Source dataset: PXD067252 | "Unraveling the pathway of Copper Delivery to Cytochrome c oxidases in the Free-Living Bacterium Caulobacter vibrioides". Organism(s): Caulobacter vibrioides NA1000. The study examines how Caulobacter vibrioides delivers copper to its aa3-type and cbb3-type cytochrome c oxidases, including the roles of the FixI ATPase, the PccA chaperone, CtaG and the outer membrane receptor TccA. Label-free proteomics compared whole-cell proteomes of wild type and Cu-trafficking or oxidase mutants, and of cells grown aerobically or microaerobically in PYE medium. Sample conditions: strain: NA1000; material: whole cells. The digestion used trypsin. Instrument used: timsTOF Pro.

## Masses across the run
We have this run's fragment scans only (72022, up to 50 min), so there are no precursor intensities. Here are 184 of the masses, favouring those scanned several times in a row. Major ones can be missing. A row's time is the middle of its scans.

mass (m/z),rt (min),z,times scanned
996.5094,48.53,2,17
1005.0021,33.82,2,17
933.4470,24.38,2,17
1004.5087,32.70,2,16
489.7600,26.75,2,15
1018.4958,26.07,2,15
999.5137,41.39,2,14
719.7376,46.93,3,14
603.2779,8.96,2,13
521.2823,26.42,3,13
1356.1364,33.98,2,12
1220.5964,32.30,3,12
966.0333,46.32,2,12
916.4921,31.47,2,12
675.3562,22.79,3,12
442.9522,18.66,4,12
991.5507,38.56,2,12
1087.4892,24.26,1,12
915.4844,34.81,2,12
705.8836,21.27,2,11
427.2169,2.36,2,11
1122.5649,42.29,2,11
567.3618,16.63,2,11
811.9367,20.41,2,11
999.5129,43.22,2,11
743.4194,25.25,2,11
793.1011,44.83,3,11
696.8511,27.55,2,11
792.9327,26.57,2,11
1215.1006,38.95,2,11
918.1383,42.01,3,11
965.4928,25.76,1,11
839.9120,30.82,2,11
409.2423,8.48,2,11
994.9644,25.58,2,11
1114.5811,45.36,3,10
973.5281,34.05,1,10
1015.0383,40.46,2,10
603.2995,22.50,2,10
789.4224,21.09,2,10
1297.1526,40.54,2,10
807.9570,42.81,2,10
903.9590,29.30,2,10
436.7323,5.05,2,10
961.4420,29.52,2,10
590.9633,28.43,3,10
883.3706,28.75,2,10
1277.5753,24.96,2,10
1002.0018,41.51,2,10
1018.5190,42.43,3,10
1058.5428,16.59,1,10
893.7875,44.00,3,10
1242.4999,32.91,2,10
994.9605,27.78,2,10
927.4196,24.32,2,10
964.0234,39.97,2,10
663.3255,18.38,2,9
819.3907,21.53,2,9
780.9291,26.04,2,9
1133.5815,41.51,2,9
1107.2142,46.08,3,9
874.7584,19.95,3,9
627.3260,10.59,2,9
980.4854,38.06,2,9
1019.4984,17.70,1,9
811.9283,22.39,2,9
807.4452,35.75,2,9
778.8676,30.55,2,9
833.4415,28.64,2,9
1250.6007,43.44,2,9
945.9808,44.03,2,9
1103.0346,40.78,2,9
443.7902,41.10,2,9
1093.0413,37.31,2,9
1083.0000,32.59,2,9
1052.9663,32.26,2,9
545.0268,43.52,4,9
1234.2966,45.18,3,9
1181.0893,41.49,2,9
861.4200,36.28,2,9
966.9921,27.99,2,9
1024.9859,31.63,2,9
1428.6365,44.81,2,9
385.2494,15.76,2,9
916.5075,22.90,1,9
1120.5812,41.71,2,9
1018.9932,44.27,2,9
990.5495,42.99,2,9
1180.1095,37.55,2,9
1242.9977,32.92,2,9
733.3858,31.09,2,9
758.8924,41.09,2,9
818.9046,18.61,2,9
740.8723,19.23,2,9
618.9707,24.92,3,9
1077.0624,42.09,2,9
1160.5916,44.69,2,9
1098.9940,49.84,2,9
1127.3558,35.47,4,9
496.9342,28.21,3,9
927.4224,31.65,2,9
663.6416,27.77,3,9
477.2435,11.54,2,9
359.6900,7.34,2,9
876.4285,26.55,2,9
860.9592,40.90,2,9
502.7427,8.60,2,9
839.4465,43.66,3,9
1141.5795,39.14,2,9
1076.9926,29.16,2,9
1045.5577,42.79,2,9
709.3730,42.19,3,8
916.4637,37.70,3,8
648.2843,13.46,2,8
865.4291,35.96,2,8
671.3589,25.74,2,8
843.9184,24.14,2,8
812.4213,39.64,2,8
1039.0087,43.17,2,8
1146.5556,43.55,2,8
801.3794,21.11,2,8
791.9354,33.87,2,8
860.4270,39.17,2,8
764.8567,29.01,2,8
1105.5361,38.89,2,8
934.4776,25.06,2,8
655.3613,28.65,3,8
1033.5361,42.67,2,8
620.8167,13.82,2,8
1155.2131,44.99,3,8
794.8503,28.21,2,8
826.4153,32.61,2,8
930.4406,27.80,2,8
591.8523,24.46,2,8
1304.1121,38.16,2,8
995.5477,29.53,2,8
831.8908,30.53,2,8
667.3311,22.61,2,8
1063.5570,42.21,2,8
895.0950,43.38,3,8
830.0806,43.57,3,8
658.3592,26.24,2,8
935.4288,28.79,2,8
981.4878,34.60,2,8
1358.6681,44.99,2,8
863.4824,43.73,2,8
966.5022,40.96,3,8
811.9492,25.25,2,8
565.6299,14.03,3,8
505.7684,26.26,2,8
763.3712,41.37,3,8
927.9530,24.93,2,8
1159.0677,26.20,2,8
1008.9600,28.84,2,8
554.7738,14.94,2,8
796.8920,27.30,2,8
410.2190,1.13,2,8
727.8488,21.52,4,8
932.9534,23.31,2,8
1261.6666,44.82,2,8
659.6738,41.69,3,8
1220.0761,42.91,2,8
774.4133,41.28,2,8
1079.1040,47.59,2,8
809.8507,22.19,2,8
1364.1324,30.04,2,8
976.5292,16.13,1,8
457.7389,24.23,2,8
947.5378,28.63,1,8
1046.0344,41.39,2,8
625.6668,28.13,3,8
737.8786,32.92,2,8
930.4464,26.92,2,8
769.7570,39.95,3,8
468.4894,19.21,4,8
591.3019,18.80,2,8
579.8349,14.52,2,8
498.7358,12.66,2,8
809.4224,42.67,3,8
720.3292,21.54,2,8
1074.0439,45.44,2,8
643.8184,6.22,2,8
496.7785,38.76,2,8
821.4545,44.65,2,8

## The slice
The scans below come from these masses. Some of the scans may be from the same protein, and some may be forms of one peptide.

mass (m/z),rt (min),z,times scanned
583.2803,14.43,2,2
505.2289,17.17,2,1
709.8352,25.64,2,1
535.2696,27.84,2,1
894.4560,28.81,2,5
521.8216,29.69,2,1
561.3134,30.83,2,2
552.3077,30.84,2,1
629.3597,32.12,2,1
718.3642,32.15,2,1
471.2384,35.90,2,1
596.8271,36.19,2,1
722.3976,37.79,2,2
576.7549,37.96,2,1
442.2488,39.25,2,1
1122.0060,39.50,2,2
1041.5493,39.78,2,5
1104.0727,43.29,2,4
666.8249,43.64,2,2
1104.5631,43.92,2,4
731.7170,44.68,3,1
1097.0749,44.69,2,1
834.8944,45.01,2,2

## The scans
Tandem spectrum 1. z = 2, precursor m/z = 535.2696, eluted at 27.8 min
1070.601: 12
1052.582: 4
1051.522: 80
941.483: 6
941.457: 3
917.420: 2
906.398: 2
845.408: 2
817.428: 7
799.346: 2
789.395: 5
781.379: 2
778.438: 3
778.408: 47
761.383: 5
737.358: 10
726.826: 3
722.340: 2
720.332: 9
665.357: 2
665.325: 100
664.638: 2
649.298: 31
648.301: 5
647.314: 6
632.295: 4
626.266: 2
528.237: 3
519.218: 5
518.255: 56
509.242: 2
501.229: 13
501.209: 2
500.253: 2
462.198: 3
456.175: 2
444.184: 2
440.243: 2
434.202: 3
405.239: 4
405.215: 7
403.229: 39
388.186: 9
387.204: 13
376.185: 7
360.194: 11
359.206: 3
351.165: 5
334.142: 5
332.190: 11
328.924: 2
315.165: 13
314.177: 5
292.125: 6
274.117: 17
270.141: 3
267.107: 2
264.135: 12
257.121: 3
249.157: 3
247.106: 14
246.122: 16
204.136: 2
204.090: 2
Shortlist:
  QYIFDAQGK, probability 99%
Peak annotations:
204.136 y2
264.135 a2
274.117 b2-18
292.125 b2
315.165 y3-17
332.190 y3
334.142 FDA internal
376.185 IFD internal
387.204 b3-18
388.186 b3-17
403.229 y4
405.215 b3
462.198 FDAQ internal
500.253 y5-18
501.229 y5-17
518.255 y5
647.314 y6-18
648.301 y6-17
649.298 b5-18
665.325 y6
720.332 b6-18
761.383 y7-17
778.408 y7
906.398 b8-17
941.483 y8

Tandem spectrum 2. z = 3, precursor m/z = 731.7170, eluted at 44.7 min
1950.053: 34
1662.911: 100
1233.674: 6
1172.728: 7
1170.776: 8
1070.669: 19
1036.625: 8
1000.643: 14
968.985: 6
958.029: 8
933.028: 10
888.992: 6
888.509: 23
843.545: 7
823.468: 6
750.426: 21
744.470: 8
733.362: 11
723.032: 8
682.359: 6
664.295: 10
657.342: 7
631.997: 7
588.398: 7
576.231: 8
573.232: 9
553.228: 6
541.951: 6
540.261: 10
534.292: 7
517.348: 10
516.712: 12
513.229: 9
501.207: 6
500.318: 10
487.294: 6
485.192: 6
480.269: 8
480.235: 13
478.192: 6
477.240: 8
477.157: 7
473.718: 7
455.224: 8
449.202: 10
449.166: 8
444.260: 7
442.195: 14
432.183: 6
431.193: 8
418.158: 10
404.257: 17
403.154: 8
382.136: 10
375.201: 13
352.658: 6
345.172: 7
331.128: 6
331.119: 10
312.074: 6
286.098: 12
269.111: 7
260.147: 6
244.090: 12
Shortlist:
  DGASSIYGSDAVAGVVNIITKR, probability 99%
Peak annotations:
244.090 b3
331.128 b4
404.257 y3
418.158 b5
500.318 y9(2+)
513.229 b6-18
517.348 y4
744.470 y6
750.426 y15(2+)
843.545 y7
888.509 y17(2+)
1070.669 y10
1662.911 y16
1950.053 y19

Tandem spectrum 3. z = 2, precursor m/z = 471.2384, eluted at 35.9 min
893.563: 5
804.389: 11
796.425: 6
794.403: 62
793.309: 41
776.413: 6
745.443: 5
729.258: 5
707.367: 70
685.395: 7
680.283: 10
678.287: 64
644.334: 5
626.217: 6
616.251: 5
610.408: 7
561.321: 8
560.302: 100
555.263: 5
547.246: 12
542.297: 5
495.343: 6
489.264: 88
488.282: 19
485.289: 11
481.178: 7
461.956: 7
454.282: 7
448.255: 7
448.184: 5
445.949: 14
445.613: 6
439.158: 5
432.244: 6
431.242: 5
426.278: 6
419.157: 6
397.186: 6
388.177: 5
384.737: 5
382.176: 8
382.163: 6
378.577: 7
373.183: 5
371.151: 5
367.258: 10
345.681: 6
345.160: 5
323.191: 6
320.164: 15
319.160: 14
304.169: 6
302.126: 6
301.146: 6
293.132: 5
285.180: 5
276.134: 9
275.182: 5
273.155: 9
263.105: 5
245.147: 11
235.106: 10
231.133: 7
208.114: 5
Shortlist:
  FSFAGLDGK, probability 99%
Peak annotations:
208.114 y4-17(2+)
235.106 b2
276.134 FAG internal
301.146 y3-18
319.160 y3
382.176 b3
432.244 y4
489.264 y5
542.297 y6-18
560.302 y6
707.367 y7
794.403 y8

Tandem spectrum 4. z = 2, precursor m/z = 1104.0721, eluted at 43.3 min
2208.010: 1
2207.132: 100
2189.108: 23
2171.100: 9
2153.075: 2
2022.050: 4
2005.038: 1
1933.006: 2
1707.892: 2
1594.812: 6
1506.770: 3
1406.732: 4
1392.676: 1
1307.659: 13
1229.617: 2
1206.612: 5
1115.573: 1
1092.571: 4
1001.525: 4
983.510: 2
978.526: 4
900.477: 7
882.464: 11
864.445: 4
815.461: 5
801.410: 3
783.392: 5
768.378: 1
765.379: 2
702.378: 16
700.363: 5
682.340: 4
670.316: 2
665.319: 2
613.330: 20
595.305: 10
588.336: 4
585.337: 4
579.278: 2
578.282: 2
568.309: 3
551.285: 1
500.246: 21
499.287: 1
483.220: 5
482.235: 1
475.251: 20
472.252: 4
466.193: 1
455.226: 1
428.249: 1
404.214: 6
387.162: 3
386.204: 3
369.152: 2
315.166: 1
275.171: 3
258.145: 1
Shortlist:
  NASNLISTVTNNYINIAEQK, probability 99%
Peak annotations:
258.145 y2-17
275.171 y2
315.166 SNL internal
369.152 b4-18
386.204 y3-18
387.162 b4
404.214 y3
428.249 SNLI internal
472.252 a5
475.251 y4
482.235 b5-18
483.220 b5-17
500.246 b5
585.337 a6
588.336 y5
613.330 b6
700.363 b7
702.378 y6
801.410 b8
815.461 y7
882.464 b9-18
900.477 b9
978.526 y8
983.510 b10-18
1001.525 b10
1092.571 y9
1115.573 b11
1206.612 y10
1229.617 b12
1307.659 y11
1392.676 b13
1406.732 y12
1594.812 y14
1707.892 y15
2005.038 y18-17
2022.050 y18
2207.132 parent

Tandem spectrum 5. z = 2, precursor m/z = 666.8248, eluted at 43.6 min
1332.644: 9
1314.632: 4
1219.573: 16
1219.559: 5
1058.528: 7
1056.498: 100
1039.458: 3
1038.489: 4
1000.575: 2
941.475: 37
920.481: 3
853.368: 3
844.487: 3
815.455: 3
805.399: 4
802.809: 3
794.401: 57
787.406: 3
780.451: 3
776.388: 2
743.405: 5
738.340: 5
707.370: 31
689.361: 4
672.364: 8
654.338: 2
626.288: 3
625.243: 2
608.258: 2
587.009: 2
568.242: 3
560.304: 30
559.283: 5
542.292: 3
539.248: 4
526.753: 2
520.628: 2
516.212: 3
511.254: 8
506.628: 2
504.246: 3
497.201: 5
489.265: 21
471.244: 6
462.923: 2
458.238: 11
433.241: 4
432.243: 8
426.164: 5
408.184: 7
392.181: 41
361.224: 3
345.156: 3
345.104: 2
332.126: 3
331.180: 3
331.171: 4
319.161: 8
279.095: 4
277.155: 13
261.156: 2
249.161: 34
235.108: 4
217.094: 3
Relative to scan 3, the neutral mass is about 391.17 Da heavier. Recurring here: scan 3's y3, y4, y5, y6, y7 and y8. Moved by the same mass: scan 3's b2 to 626.288 (b5 here).
Shortlist:
  LYDFSFAGLDGK, probability 99%
Peak annotations:
235.108 FS internal
249.161 a2
277.155 b2
279.095 YD internal
319.161 y3
392.181 b3
426.164 YDF internal
432.243 y4
471.244 y9(2+)
489.265 y5
497.201 DFSF internal
511.254 a4
539.248 b4
542.292 y6-18
560.304 y6
626.288 b5
689.361 y7-18
707.370 y7
776.388 y8-18
794.401 y8
941.475 y9
1038.489 y10-18
1039.458 y10-17
1056.498 y10
1219.559 y11
1332.644 parent

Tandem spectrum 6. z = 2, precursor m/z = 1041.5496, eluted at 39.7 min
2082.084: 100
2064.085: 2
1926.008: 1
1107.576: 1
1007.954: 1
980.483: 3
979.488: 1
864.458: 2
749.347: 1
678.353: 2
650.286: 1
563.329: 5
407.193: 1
Shortlist:
  GVYSQDVILKDSVDIGAFR, probability 90%
Peak annotations:
407.193 b4
563.329 y5
650.286 b6
678.353 y6
749.347 b7
864.458 y8
979.488 y9
1107.576 y10
1926.008 y17
2082.084 parent

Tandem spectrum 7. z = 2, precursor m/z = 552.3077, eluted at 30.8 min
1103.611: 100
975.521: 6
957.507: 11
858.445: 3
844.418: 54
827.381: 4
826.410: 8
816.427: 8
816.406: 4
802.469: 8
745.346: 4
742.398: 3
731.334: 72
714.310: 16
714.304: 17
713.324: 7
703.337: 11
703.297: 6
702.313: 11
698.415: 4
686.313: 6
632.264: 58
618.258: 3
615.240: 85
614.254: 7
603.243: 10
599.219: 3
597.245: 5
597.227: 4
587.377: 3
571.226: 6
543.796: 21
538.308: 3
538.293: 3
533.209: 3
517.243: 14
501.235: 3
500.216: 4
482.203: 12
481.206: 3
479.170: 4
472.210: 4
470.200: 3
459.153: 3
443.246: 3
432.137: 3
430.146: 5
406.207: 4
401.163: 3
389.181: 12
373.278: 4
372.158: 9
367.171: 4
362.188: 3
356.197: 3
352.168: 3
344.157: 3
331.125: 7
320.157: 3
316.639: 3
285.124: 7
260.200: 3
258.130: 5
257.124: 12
Shortlist:
  GVYS[Dehydrated]QDVILK, probability 65%
Peak annotations:
260.200 y2
320.157 b3
373.278 y3
389.181 b4
500.216 b5-17
517.243 b5
543.796 parent-17(2+)
587.377 y5
614.254 b6-18
615.240 b6-17
632.264 b6
698.415 y6-17
703.337 a7
713.324 b7-18
714.310 b7-17
731.334 b7
816.427 a8
826.410 b8-18
827.381 b8-17
844.418 b8
957.507 b9
1103.611 parent

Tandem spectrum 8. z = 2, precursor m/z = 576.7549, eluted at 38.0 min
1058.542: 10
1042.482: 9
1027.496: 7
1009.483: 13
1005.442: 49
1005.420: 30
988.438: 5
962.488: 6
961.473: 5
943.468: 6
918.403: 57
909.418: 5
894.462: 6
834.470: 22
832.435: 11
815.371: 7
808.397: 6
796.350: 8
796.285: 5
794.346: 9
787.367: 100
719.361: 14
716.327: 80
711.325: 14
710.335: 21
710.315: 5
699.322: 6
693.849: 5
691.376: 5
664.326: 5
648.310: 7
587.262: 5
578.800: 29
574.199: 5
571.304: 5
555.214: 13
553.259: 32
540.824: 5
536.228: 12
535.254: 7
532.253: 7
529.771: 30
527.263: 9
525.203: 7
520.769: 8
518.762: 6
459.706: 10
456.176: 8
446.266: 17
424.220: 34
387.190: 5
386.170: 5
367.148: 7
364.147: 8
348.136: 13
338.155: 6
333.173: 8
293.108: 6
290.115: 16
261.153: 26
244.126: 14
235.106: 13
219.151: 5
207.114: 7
Shortlist:
  FSMAYEYNK, probability 99%
Peak annotations:
207.114 a2
235.106 b2
244.126 y2-17
261.153 y2
290.115 SMA internal
338.155 a3
348.136 b3-18
424.220 y3
456.176 YEY internal
459.706 y7(2+)
535.254 y4-18
536.228 y4-17
553.259 y4
716.327 y5
787.367 y6
918.403 y7
1005.442 y8

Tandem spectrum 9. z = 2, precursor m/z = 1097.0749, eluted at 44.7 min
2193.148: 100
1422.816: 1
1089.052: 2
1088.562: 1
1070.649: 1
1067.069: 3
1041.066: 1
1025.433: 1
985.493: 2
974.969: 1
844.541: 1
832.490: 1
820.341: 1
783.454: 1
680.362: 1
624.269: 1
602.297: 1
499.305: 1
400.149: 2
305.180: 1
Shortlist:
  DGASSIYGSDAVAGVVNIITKR, probability 60%
Peak annotations:
400.149 b5-18
820.341 b9-18
1070.649 y10
1088.562 parent-17(2+)
2193.148 parent

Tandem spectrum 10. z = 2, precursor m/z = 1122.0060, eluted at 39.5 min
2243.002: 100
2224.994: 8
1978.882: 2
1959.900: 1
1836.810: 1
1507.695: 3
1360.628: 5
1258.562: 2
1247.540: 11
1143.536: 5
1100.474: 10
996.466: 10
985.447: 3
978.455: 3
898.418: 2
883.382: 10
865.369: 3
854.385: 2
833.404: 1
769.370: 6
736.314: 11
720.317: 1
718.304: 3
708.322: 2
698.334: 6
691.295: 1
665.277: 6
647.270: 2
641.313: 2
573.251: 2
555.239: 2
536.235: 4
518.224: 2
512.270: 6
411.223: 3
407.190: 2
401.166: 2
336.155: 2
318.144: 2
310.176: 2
Shortlist:
  YTAAEEAFLFDSEAGETTYK, probability 99%
Peak annotations:
310.176 y2
318.144 b3-18
336.155 b3
401.166 AAEE internal
407.190 b4
411.223 y3
512.270 y4
518.224 b5-18
536.235 b5
641.313 y5
647.270 b6-18
665.277 b6
698.334 y6
708.322 a7
718.304 b7-18
736.314 b7
769.370 y7
854.385 y15(2+)
865.369 b8-18
883.382 b8
898.418 y8
978.455 b9-18
985.447 y9
996.466 b9
1100.474 y10
1143.536 b10
1247.540 y11
1258.562 b11
1360.628 y12
1507.695 y13
1836.810 y16
1978.882 y18
2243.002 parent

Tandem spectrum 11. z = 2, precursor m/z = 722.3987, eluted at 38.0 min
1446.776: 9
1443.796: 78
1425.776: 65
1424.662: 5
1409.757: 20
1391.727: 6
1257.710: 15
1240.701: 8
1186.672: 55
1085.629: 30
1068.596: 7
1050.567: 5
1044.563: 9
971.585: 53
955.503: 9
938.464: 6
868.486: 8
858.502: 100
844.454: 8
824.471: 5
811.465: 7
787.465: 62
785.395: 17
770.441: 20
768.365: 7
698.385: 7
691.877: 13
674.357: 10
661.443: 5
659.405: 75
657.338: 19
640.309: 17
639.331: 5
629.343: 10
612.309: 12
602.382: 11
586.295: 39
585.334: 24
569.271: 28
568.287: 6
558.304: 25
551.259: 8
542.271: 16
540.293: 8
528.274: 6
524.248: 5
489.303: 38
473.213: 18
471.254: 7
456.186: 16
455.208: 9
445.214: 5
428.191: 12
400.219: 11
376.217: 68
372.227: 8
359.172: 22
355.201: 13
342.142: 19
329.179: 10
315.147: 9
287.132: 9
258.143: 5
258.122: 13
Shortlist:
  WATNLAQGLITQK, probability 99%
Peak annotations:
258.122 b2
258.143 y2-17
287.132 ATN internal
329.179 TNL internal
359.172 b3
376.217 y3
400.219 ATNL internal
455.208 b4-18
456.186 b4-17
473.213 b4
489.303 y4
558.304 a5
568.287 b5-18
569.271 b5-17
585.334 y11-17(2+)
586.295 b5
602.382 y5
629.343 a6
639.331 b6-18
640.309 b6-17
657.338 b6
659.405 y6
768.365 b7-17
770.441 y7-17
785.395 b7
787.465 y7
858.502 y8
938.464 b9-17
955.503 b9
971.585 y9
1050.567 b10-18
1068.596 b10
1085.629 y10
1186.672 y11
1240.701 y12-17
1257.710 y12
1443.796 parent

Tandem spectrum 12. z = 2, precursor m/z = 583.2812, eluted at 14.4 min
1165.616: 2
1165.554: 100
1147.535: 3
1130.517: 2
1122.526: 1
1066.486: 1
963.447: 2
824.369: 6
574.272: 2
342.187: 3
Shortlist:
  GQRPFTSC[Carbamidomethyl]GR, probability 60%
Peak annotations:
342.187 b3
574.272 parent-18(2+)
824.369 y7
963.447 y8-17
1165.554 parent

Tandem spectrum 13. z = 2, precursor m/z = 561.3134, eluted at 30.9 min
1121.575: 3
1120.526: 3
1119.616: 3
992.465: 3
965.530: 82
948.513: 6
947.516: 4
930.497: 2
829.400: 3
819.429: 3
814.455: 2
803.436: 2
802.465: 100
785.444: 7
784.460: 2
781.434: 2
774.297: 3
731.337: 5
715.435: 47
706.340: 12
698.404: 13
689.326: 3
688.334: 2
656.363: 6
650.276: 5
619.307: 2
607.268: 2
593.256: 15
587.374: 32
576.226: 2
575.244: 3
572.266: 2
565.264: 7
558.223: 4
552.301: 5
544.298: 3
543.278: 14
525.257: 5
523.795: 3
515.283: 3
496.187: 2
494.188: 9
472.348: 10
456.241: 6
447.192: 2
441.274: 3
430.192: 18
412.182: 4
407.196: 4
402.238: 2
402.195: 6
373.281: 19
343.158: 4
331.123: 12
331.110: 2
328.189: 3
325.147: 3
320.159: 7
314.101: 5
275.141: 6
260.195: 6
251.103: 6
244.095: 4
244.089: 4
Compared with scan 6, the neutral mass is about 960.47 Da lighter. The peaks in common include that scan's b4 and b6. Moved by the same mass: that scan's y17 to 965.530 (y8 here).
Shortlist:
  GVYSQDVILK, probability 99%
Peak annotations:
251.103 YS internal
260.195 y2
320.159 b3
328.189 DVI internal
331.123 SQD internal
343.158 QDV internal
373.281 y3
407.196 b4
430.192 SQDV internal
456.241 QDVI internal
472.348 y4
494.188 YSQD internal
523.795 y9-18(2+)
552.301 parent-18(2+)
587.374 y5
650.276 b6
698.404 y6-17
715.435 y6
731.337 b7-18
784.460 y7-18
785.444 y7-17
802.465 y7
947.516 y8-18
948.513 y8-17
965.530 y8

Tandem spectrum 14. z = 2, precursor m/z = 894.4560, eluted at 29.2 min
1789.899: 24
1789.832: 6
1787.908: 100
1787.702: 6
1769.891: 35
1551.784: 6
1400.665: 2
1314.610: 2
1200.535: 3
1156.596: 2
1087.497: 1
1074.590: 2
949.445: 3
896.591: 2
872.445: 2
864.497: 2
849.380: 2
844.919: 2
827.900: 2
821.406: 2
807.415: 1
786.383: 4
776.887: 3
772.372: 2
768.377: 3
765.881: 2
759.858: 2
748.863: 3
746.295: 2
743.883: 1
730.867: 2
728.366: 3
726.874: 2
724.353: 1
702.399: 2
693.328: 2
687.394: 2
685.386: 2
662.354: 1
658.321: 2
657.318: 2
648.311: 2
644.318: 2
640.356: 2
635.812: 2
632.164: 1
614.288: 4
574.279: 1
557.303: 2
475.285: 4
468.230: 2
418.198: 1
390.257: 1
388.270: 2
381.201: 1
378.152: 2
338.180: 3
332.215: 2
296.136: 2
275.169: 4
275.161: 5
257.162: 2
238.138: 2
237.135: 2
Shortlist:
  VHTEFTAYHNISLQK, probability 50%
  VHTEFTAYHNLSLQK, probability 50%
The I/L forms fit the peaks equally well.
Peak annotations for the leading candidate:
237.135 b2
257.162 y2-18
275.169 y2
338.180 b3
475.285 y4
614.288 b5
648.311 b11-18(2+)
657.318 b11(2+)
685.386 y6-17
748.863 b13-17(2+)
768.377 b7-18
786.383 b7
821.406 b14(2+)
844.919 y14(2+)
949.445 b8
1156.596 y10-18
1200.535 b10
1400.665 b12
1551.784 y13
1787.908 parent

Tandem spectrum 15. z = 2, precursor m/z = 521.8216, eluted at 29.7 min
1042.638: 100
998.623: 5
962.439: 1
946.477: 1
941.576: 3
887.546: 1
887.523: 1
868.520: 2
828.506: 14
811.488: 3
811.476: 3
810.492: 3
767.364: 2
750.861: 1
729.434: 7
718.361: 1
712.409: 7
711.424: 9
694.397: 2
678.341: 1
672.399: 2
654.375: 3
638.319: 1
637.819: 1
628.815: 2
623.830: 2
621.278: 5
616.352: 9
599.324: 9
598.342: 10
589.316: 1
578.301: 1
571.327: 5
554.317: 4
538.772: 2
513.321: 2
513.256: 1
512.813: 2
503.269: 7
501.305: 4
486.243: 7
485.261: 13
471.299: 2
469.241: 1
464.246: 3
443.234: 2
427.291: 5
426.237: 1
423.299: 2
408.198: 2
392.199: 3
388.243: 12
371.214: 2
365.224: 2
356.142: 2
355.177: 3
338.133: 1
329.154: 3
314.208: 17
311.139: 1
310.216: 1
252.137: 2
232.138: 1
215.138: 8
Shortlist:
  TLVLLN[Deamidated]GRR, probability 98%
Peak annotations:
215.138 b2
252.137 y4(2+)
314.208 b3
329.154 N[Deamidated]GR internal
365.224 y6(2+)
371.214 y3-17
388.243 y3
427.291 b4
471.299 y8(2+)
485.261 y4-18
486.243 y4-17
503.269 y4
512.813 parent-18(2+)
599.324 y5-17
616.352 y5
712.409 y6-17
729.434 y6
811.476 y7-17
828.506 y7
868.520 b8
941.576 y8
1042.638 parent

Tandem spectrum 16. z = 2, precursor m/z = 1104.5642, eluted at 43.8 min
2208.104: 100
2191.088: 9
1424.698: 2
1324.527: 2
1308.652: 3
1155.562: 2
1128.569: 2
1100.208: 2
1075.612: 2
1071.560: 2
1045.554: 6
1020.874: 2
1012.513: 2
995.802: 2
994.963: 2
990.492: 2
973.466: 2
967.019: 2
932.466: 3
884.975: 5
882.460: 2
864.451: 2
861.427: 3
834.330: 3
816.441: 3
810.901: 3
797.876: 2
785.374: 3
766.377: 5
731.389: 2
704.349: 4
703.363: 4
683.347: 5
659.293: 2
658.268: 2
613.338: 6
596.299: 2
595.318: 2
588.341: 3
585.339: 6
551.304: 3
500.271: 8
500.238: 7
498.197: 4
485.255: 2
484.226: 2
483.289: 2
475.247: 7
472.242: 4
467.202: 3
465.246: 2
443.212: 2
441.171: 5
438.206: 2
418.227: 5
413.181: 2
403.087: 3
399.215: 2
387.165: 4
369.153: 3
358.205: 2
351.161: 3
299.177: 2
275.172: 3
Relative to scan 4, this peptide measures about 0.98 Da heavier. Recurring here: that scan's b4, b5, b6, y2, y4 and y5. Shifted by that mass: that scan's y6 to 703.363, y7 to 816.441, y11 to 1308.652.
Shortlist:
  NASNLISTVTNNYIN[Deamidated]IAEQK, probability 98%
Peak annotations:
275.172 y2
369.153 b4-18
387.165 b4
475.247 y4
500.238 b5
585.339 a6
588.341 y5
595.318 b6-18
596.299 b6-17
613.338 b6
683.347 b7-17
703.363 y6
704.349 y12(2+)
816.441 y7
882.460 b9-18
1308.652 y11
2208.104 parent

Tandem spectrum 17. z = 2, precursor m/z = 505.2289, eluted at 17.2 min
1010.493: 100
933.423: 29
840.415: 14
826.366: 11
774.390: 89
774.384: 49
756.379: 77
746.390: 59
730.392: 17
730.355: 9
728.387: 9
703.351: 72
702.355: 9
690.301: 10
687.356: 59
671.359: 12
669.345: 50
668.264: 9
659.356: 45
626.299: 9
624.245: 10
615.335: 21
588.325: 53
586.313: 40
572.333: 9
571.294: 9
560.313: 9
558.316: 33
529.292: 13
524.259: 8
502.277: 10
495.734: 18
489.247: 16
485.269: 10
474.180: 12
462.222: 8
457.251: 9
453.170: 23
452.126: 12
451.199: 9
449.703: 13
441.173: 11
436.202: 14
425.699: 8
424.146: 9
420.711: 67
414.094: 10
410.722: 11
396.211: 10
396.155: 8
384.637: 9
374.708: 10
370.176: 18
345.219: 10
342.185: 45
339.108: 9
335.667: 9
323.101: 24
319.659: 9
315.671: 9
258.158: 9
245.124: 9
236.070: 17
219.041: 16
Shortlist:
  GQRPFTSC[Carbamidomethyl]G, probability 95%
Peak annotations:
236.070 y2
323.101 y3
335.667 b6-17(2+)
342.185 b3
424.146 y4
502.277 RPFT internal
558.316 a5
586.313 b5
668.264 y6
669.345 b6-18
687.356 b6
746.390 a7
756.379 b7-18
774.390 b7

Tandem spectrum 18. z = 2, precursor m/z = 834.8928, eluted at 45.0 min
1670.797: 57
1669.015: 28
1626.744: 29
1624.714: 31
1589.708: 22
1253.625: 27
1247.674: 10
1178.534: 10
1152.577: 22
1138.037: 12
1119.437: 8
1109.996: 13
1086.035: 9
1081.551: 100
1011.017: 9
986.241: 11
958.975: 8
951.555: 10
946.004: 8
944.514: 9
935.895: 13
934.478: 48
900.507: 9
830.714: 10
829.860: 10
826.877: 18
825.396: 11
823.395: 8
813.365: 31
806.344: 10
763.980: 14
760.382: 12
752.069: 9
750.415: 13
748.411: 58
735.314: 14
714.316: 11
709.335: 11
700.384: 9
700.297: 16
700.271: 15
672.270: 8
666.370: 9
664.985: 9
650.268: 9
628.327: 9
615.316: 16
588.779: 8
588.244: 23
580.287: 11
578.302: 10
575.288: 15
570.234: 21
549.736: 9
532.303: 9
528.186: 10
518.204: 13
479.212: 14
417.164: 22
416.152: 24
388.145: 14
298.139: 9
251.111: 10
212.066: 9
Shortlist:
  NDWTAFWGINM[Oxidation]IGK, probability 90%
Peak annotations:
212.066 b2-18
416.152 b3
570.234 b5-18
578.302 y5
588.244 b5
735.314 b6
748.411 y7
934.478 y8
1081.551 y9
1152.577 y10
1253.625 y11

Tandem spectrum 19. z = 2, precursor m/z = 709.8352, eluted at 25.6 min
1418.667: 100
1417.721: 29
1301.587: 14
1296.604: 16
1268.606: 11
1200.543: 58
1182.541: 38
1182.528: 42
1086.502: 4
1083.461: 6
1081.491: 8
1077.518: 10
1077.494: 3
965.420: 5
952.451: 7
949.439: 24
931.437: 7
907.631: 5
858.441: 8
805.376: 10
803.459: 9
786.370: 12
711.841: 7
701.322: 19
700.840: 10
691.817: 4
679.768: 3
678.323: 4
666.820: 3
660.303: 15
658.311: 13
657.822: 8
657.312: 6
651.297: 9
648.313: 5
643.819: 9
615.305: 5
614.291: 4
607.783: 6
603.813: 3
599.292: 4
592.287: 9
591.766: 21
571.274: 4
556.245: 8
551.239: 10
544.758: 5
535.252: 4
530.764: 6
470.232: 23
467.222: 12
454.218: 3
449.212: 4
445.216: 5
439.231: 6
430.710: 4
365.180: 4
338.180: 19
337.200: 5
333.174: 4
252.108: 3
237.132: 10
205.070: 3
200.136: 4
Shortlist:
  VHTEFTAYHNIS, probability 50%
  VHTEFTAYHNLS, probability 50%
The I/L forms fit the peaks equally well.
Peak annotations for the leading candidate:
237.132 b2
252.108 HN internal
333.174 y3
338.180 b3
449.212 b4-18
467.222 b4
470.232 y4
591.766 y10(2+)
614.291 b5
648.313 b11-18(2+)
651.297 y11-18(2+)
657.312 b11(2+)
660.303 y11(2+)
700.840 parent-18(2+)
701.322 parent-17(2+)
786.370 b7
805.376 y7
931.437 b8-18
949.439 b8
952.451 y8
1081.491 y9
1086.502 b9
1182.528 b10-18
1182.541 y10
1200.543 b10
1296.604 b11-17
1301.587 y11-18
1418.667 parent

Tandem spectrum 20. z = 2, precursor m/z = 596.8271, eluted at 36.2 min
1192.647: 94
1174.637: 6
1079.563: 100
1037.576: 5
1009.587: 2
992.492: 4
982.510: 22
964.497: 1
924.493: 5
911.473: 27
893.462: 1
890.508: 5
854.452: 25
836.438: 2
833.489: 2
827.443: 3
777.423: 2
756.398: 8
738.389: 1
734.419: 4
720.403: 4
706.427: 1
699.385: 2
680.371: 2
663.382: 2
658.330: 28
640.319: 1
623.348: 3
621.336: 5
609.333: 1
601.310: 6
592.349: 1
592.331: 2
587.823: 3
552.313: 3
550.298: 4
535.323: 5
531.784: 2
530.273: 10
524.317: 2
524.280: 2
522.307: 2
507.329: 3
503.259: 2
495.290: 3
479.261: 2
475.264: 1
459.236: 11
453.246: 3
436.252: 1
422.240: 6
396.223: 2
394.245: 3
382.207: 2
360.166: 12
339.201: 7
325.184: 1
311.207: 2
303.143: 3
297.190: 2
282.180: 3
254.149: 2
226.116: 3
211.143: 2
Shortlist:
  LPAGPVGAAVGFH, probability 99%
Peak annotations:
211.143 b2
226.116 PAG internal
254.149 GPV internal
282.180 b3
303.143 y2
311.207 a4
325.184 AGPV internal
339.201 b4
360.166 y3
396.223 PVGAA internal
422.240 PAGPV internal
436.252 b5
459.236 y4
479.261 PAGPVG internal
495.290 PVGAAV internal
507.329 a6
530.273 y5
535.323 b6
587.823 parent-18(2+)
592.349 b7
601.310 y6
658.330 y7
663.382 b8
706.427 a9
734.419 b9
833.489 b10
854.452 y9
890.508 b11
911.473 y10
982.510 y11
1009.587 a12
1037.576 b12
1079.563 y12
1192.647 parent

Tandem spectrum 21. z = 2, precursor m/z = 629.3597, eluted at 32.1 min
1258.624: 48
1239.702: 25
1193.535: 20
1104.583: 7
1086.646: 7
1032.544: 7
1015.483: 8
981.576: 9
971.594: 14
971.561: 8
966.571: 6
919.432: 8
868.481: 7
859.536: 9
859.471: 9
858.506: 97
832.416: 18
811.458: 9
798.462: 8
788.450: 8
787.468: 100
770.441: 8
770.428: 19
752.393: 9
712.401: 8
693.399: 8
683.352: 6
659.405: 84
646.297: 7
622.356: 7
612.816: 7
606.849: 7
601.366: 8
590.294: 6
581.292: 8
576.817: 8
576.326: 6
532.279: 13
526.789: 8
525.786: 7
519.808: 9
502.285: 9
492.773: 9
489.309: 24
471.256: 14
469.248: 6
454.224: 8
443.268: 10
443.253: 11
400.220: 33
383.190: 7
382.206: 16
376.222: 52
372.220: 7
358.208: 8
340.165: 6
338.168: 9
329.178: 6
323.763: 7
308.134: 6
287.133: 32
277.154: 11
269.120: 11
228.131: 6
Compared with scan 11, the neutral mass is about 186.08 Da lighter. Recurring here: that scan's y3, y4, y6, y7, y8 and y9. Shifted by that mass: scan 11's b4 to 287.133 (b3 here), b5 to 400.220 (b4 here), b6 to 471.256 (b5 here).
Shortlist:
  ATNLAQGLITQK, probability 99%
Peak annotations:
269.120 b3-18
287.133 b3
358.208 y3-18
376.222 y3
382.206 b4-18
383.190 b4-17
400.220 b4
454.224 b5-17
471.256 b5
489.309 y4
659.405 y6
752.393 b8-17
770.441 y7-17
787.468 y7
858.506 y8
971.594 y9

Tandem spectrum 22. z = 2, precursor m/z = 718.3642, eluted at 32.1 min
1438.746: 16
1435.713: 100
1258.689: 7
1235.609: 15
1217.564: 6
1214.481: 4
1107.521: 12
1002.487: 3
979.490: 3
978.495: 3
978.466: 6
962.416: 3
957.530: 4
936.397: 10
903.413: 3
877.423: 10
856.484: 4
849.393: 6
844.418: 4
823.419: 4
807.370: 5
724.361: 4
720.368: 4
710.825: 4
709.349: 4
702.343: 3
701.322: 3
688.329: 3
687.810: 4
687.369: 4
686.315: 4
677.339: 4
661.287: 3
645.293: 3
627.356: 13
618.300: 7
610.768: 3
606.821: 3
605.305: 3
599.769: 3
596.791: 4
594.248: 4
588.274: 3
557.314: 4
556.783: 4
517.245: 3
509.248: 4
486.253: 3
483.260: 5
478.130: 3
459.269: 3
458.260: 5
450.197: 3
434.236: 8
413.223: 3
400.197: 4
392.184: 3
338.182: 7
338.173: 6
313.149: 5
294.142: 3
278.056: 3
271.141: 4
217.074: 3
Shortlist:
  SLKETAEGWTWK, probability 99%
Peak annotations:
400.197 b8-17(2+)
434.236 y3
458.260 b4
618.300 y10(2+)
677.339 y5
709.349 parent-18(2+)
877.423 y7
978.466 y8
1002.487 b9
1107.521 y9
1235.609 y10
1435.713 parent

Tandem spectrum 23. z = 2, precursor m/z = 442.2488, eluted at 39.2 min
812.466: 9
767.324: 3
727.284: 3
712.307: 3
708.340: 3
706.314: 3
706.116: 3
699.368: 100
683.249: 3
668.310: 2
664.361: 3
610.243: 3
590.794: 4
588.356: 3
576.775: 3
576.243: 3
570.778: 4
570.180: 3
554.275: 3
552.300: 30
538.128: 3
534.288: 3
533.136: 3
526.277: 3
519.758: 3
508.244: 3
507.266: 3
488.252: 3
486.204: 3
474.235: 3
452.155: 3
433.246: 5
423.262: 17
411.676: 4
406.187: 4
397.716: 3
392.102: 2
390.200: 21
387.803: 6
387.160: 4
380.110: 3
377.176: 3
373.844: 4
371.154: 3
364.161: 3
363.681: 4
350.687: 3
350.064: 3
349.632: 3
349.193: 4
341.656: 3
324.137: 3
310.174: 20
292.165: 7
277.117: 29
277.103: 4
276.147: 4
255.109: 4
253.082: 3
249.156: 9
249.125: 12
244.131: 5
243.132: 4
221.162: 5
Shortlist:
  ALFELYK, probability 99%
Peak annotations:
243.132 EL internal
277.117 FE internal
292.165 y2-18
310.174 y2
390.200 LFE internal
423.262 y3
433.246 parent-18(2+)
534.288 y4-18
552.300 y4
699.368 y5

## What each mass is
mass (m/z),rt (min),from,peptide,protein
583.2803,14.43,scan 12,GQRPFTSC[Carbamidomethyl]GR (uncertain),"TonB-dependent outer membrane receptor (A0A0H3C8S1), if the peptide is right"
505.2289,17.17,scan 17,GQRPFTSC[Carbamidomethyl]G,TonB-dependent outer membrane receptor (A0A0H3C8S1)
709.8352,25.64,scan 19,VHTEFTAYHNIS (I or L uncertain),TonB-dependent outer membrane receptor (A0A0H3C8S1)
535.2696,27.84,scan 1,QYIFDAQGK,TonB-dependent outer membrane receptor (A0A0H3C8S1)
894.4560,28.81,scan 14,VHTEFTAYHNISLQK (I or L uncertain),TonB-dependent outer membrane receptor (A0A0H3C8S1)
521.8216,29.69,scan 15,TLVLLN[Deamidated]GRR,TonB-dependent outer membrane receptor (A0A0H3C8S1)
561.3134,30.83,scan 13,GVYSQDVILK,TonB-dependent outer membrane receptor (A0A0H3C8S1)
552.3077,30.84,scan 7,GVYS[Dehydrated]QDVILK (uncertain),"TonB-dependent outer membrane receptor (A0A0H3C8S1), if the peptide is right"
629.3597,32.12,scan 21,ATNLAQGLITQK,TonB-dependent outer membrane receptor (A0A0H3C8S1)
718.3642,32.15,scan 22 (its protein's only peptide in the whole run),SLKETAEGWTWK,Hydrolase (A0A0H3CEV7) (rests on one peptide)
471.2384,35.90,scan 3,FSFAGLDGK,TonB-dependent outer membrane receptor (A0A0H3C8S1)
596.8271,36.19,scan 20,LPAGPVGAAVGFH,TonB-dependent outer membrane receptor (A0A0H3C8S1)
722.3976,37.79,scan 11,WATNLAQGLITQK,TonB-dependent outer membrane receptor (A0A0H3C8S1)
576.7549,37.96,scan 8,FSMAYEYNK,TonB-dependent outer membrane receptor (A0A0H3C8S1)
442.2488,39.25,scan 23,ALFELYK,TonB-dependent outer membrane receptor (A0A0H3C8S1)
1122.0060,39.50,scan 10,YTAAEEAFLFDSEAGETTYK,TonB-dependent outer membrane receptor (A0A0H3C8S1)
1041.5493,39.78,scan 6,GVYSQDVILKDSVDIGAFR,TonB-dependent outer membrane receptor (A0A0H3C8S1)
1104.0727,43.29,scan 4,NASNLISTVTNNYINIAEQK,TonB-dependent outer membrane receptor (A0A0H3C8S1)
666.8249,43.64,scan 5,LYDFSFAGLDGK,TonB-dependent outer membrane receptor (A0A0H3C8S1)
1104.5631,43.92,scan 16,NASNLISTVTNNYIN[Deamidated]IAEQK,TonB-dependent outer membrane receptor (A0A0H3C8S1)
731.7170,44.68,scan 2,DGASSIYGSDAVAGVVNIITKR,TonB-dependent outer membrane receptor (A0A0H3C8S1)
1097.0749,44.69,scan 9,DGASSIYGSDAVAGVVNIITKR (uncertain),"TonB-dependent outer membrane receptor (A0A0H3C8S1), if the peptide is right"
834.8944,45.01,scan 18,NDWTAFWGINM[Oxidation]IGK,TonB-dependent outer membrane receptor (A0A0H3C8S1)

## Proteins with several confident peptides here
- Scans 1, 2, 3, 4, 5, 6, 8, 10, 11, 13, 14, 15, 16, 17, 18, 19, 20, 21 and 23: 18 peptides of TonB-dependent outer membrane receptor (CCNA_01155, A0A0H3C8S1). These scans cover residues 122-130, 161-182, 219-227, 234-242, 244-252, 276-287, 461-479, 510-529, 544-556, 657-663, 681-693, 791-810, 874-887 and 907-921 of its 977 residues. Scans 7, 9 and 12 may belong here too.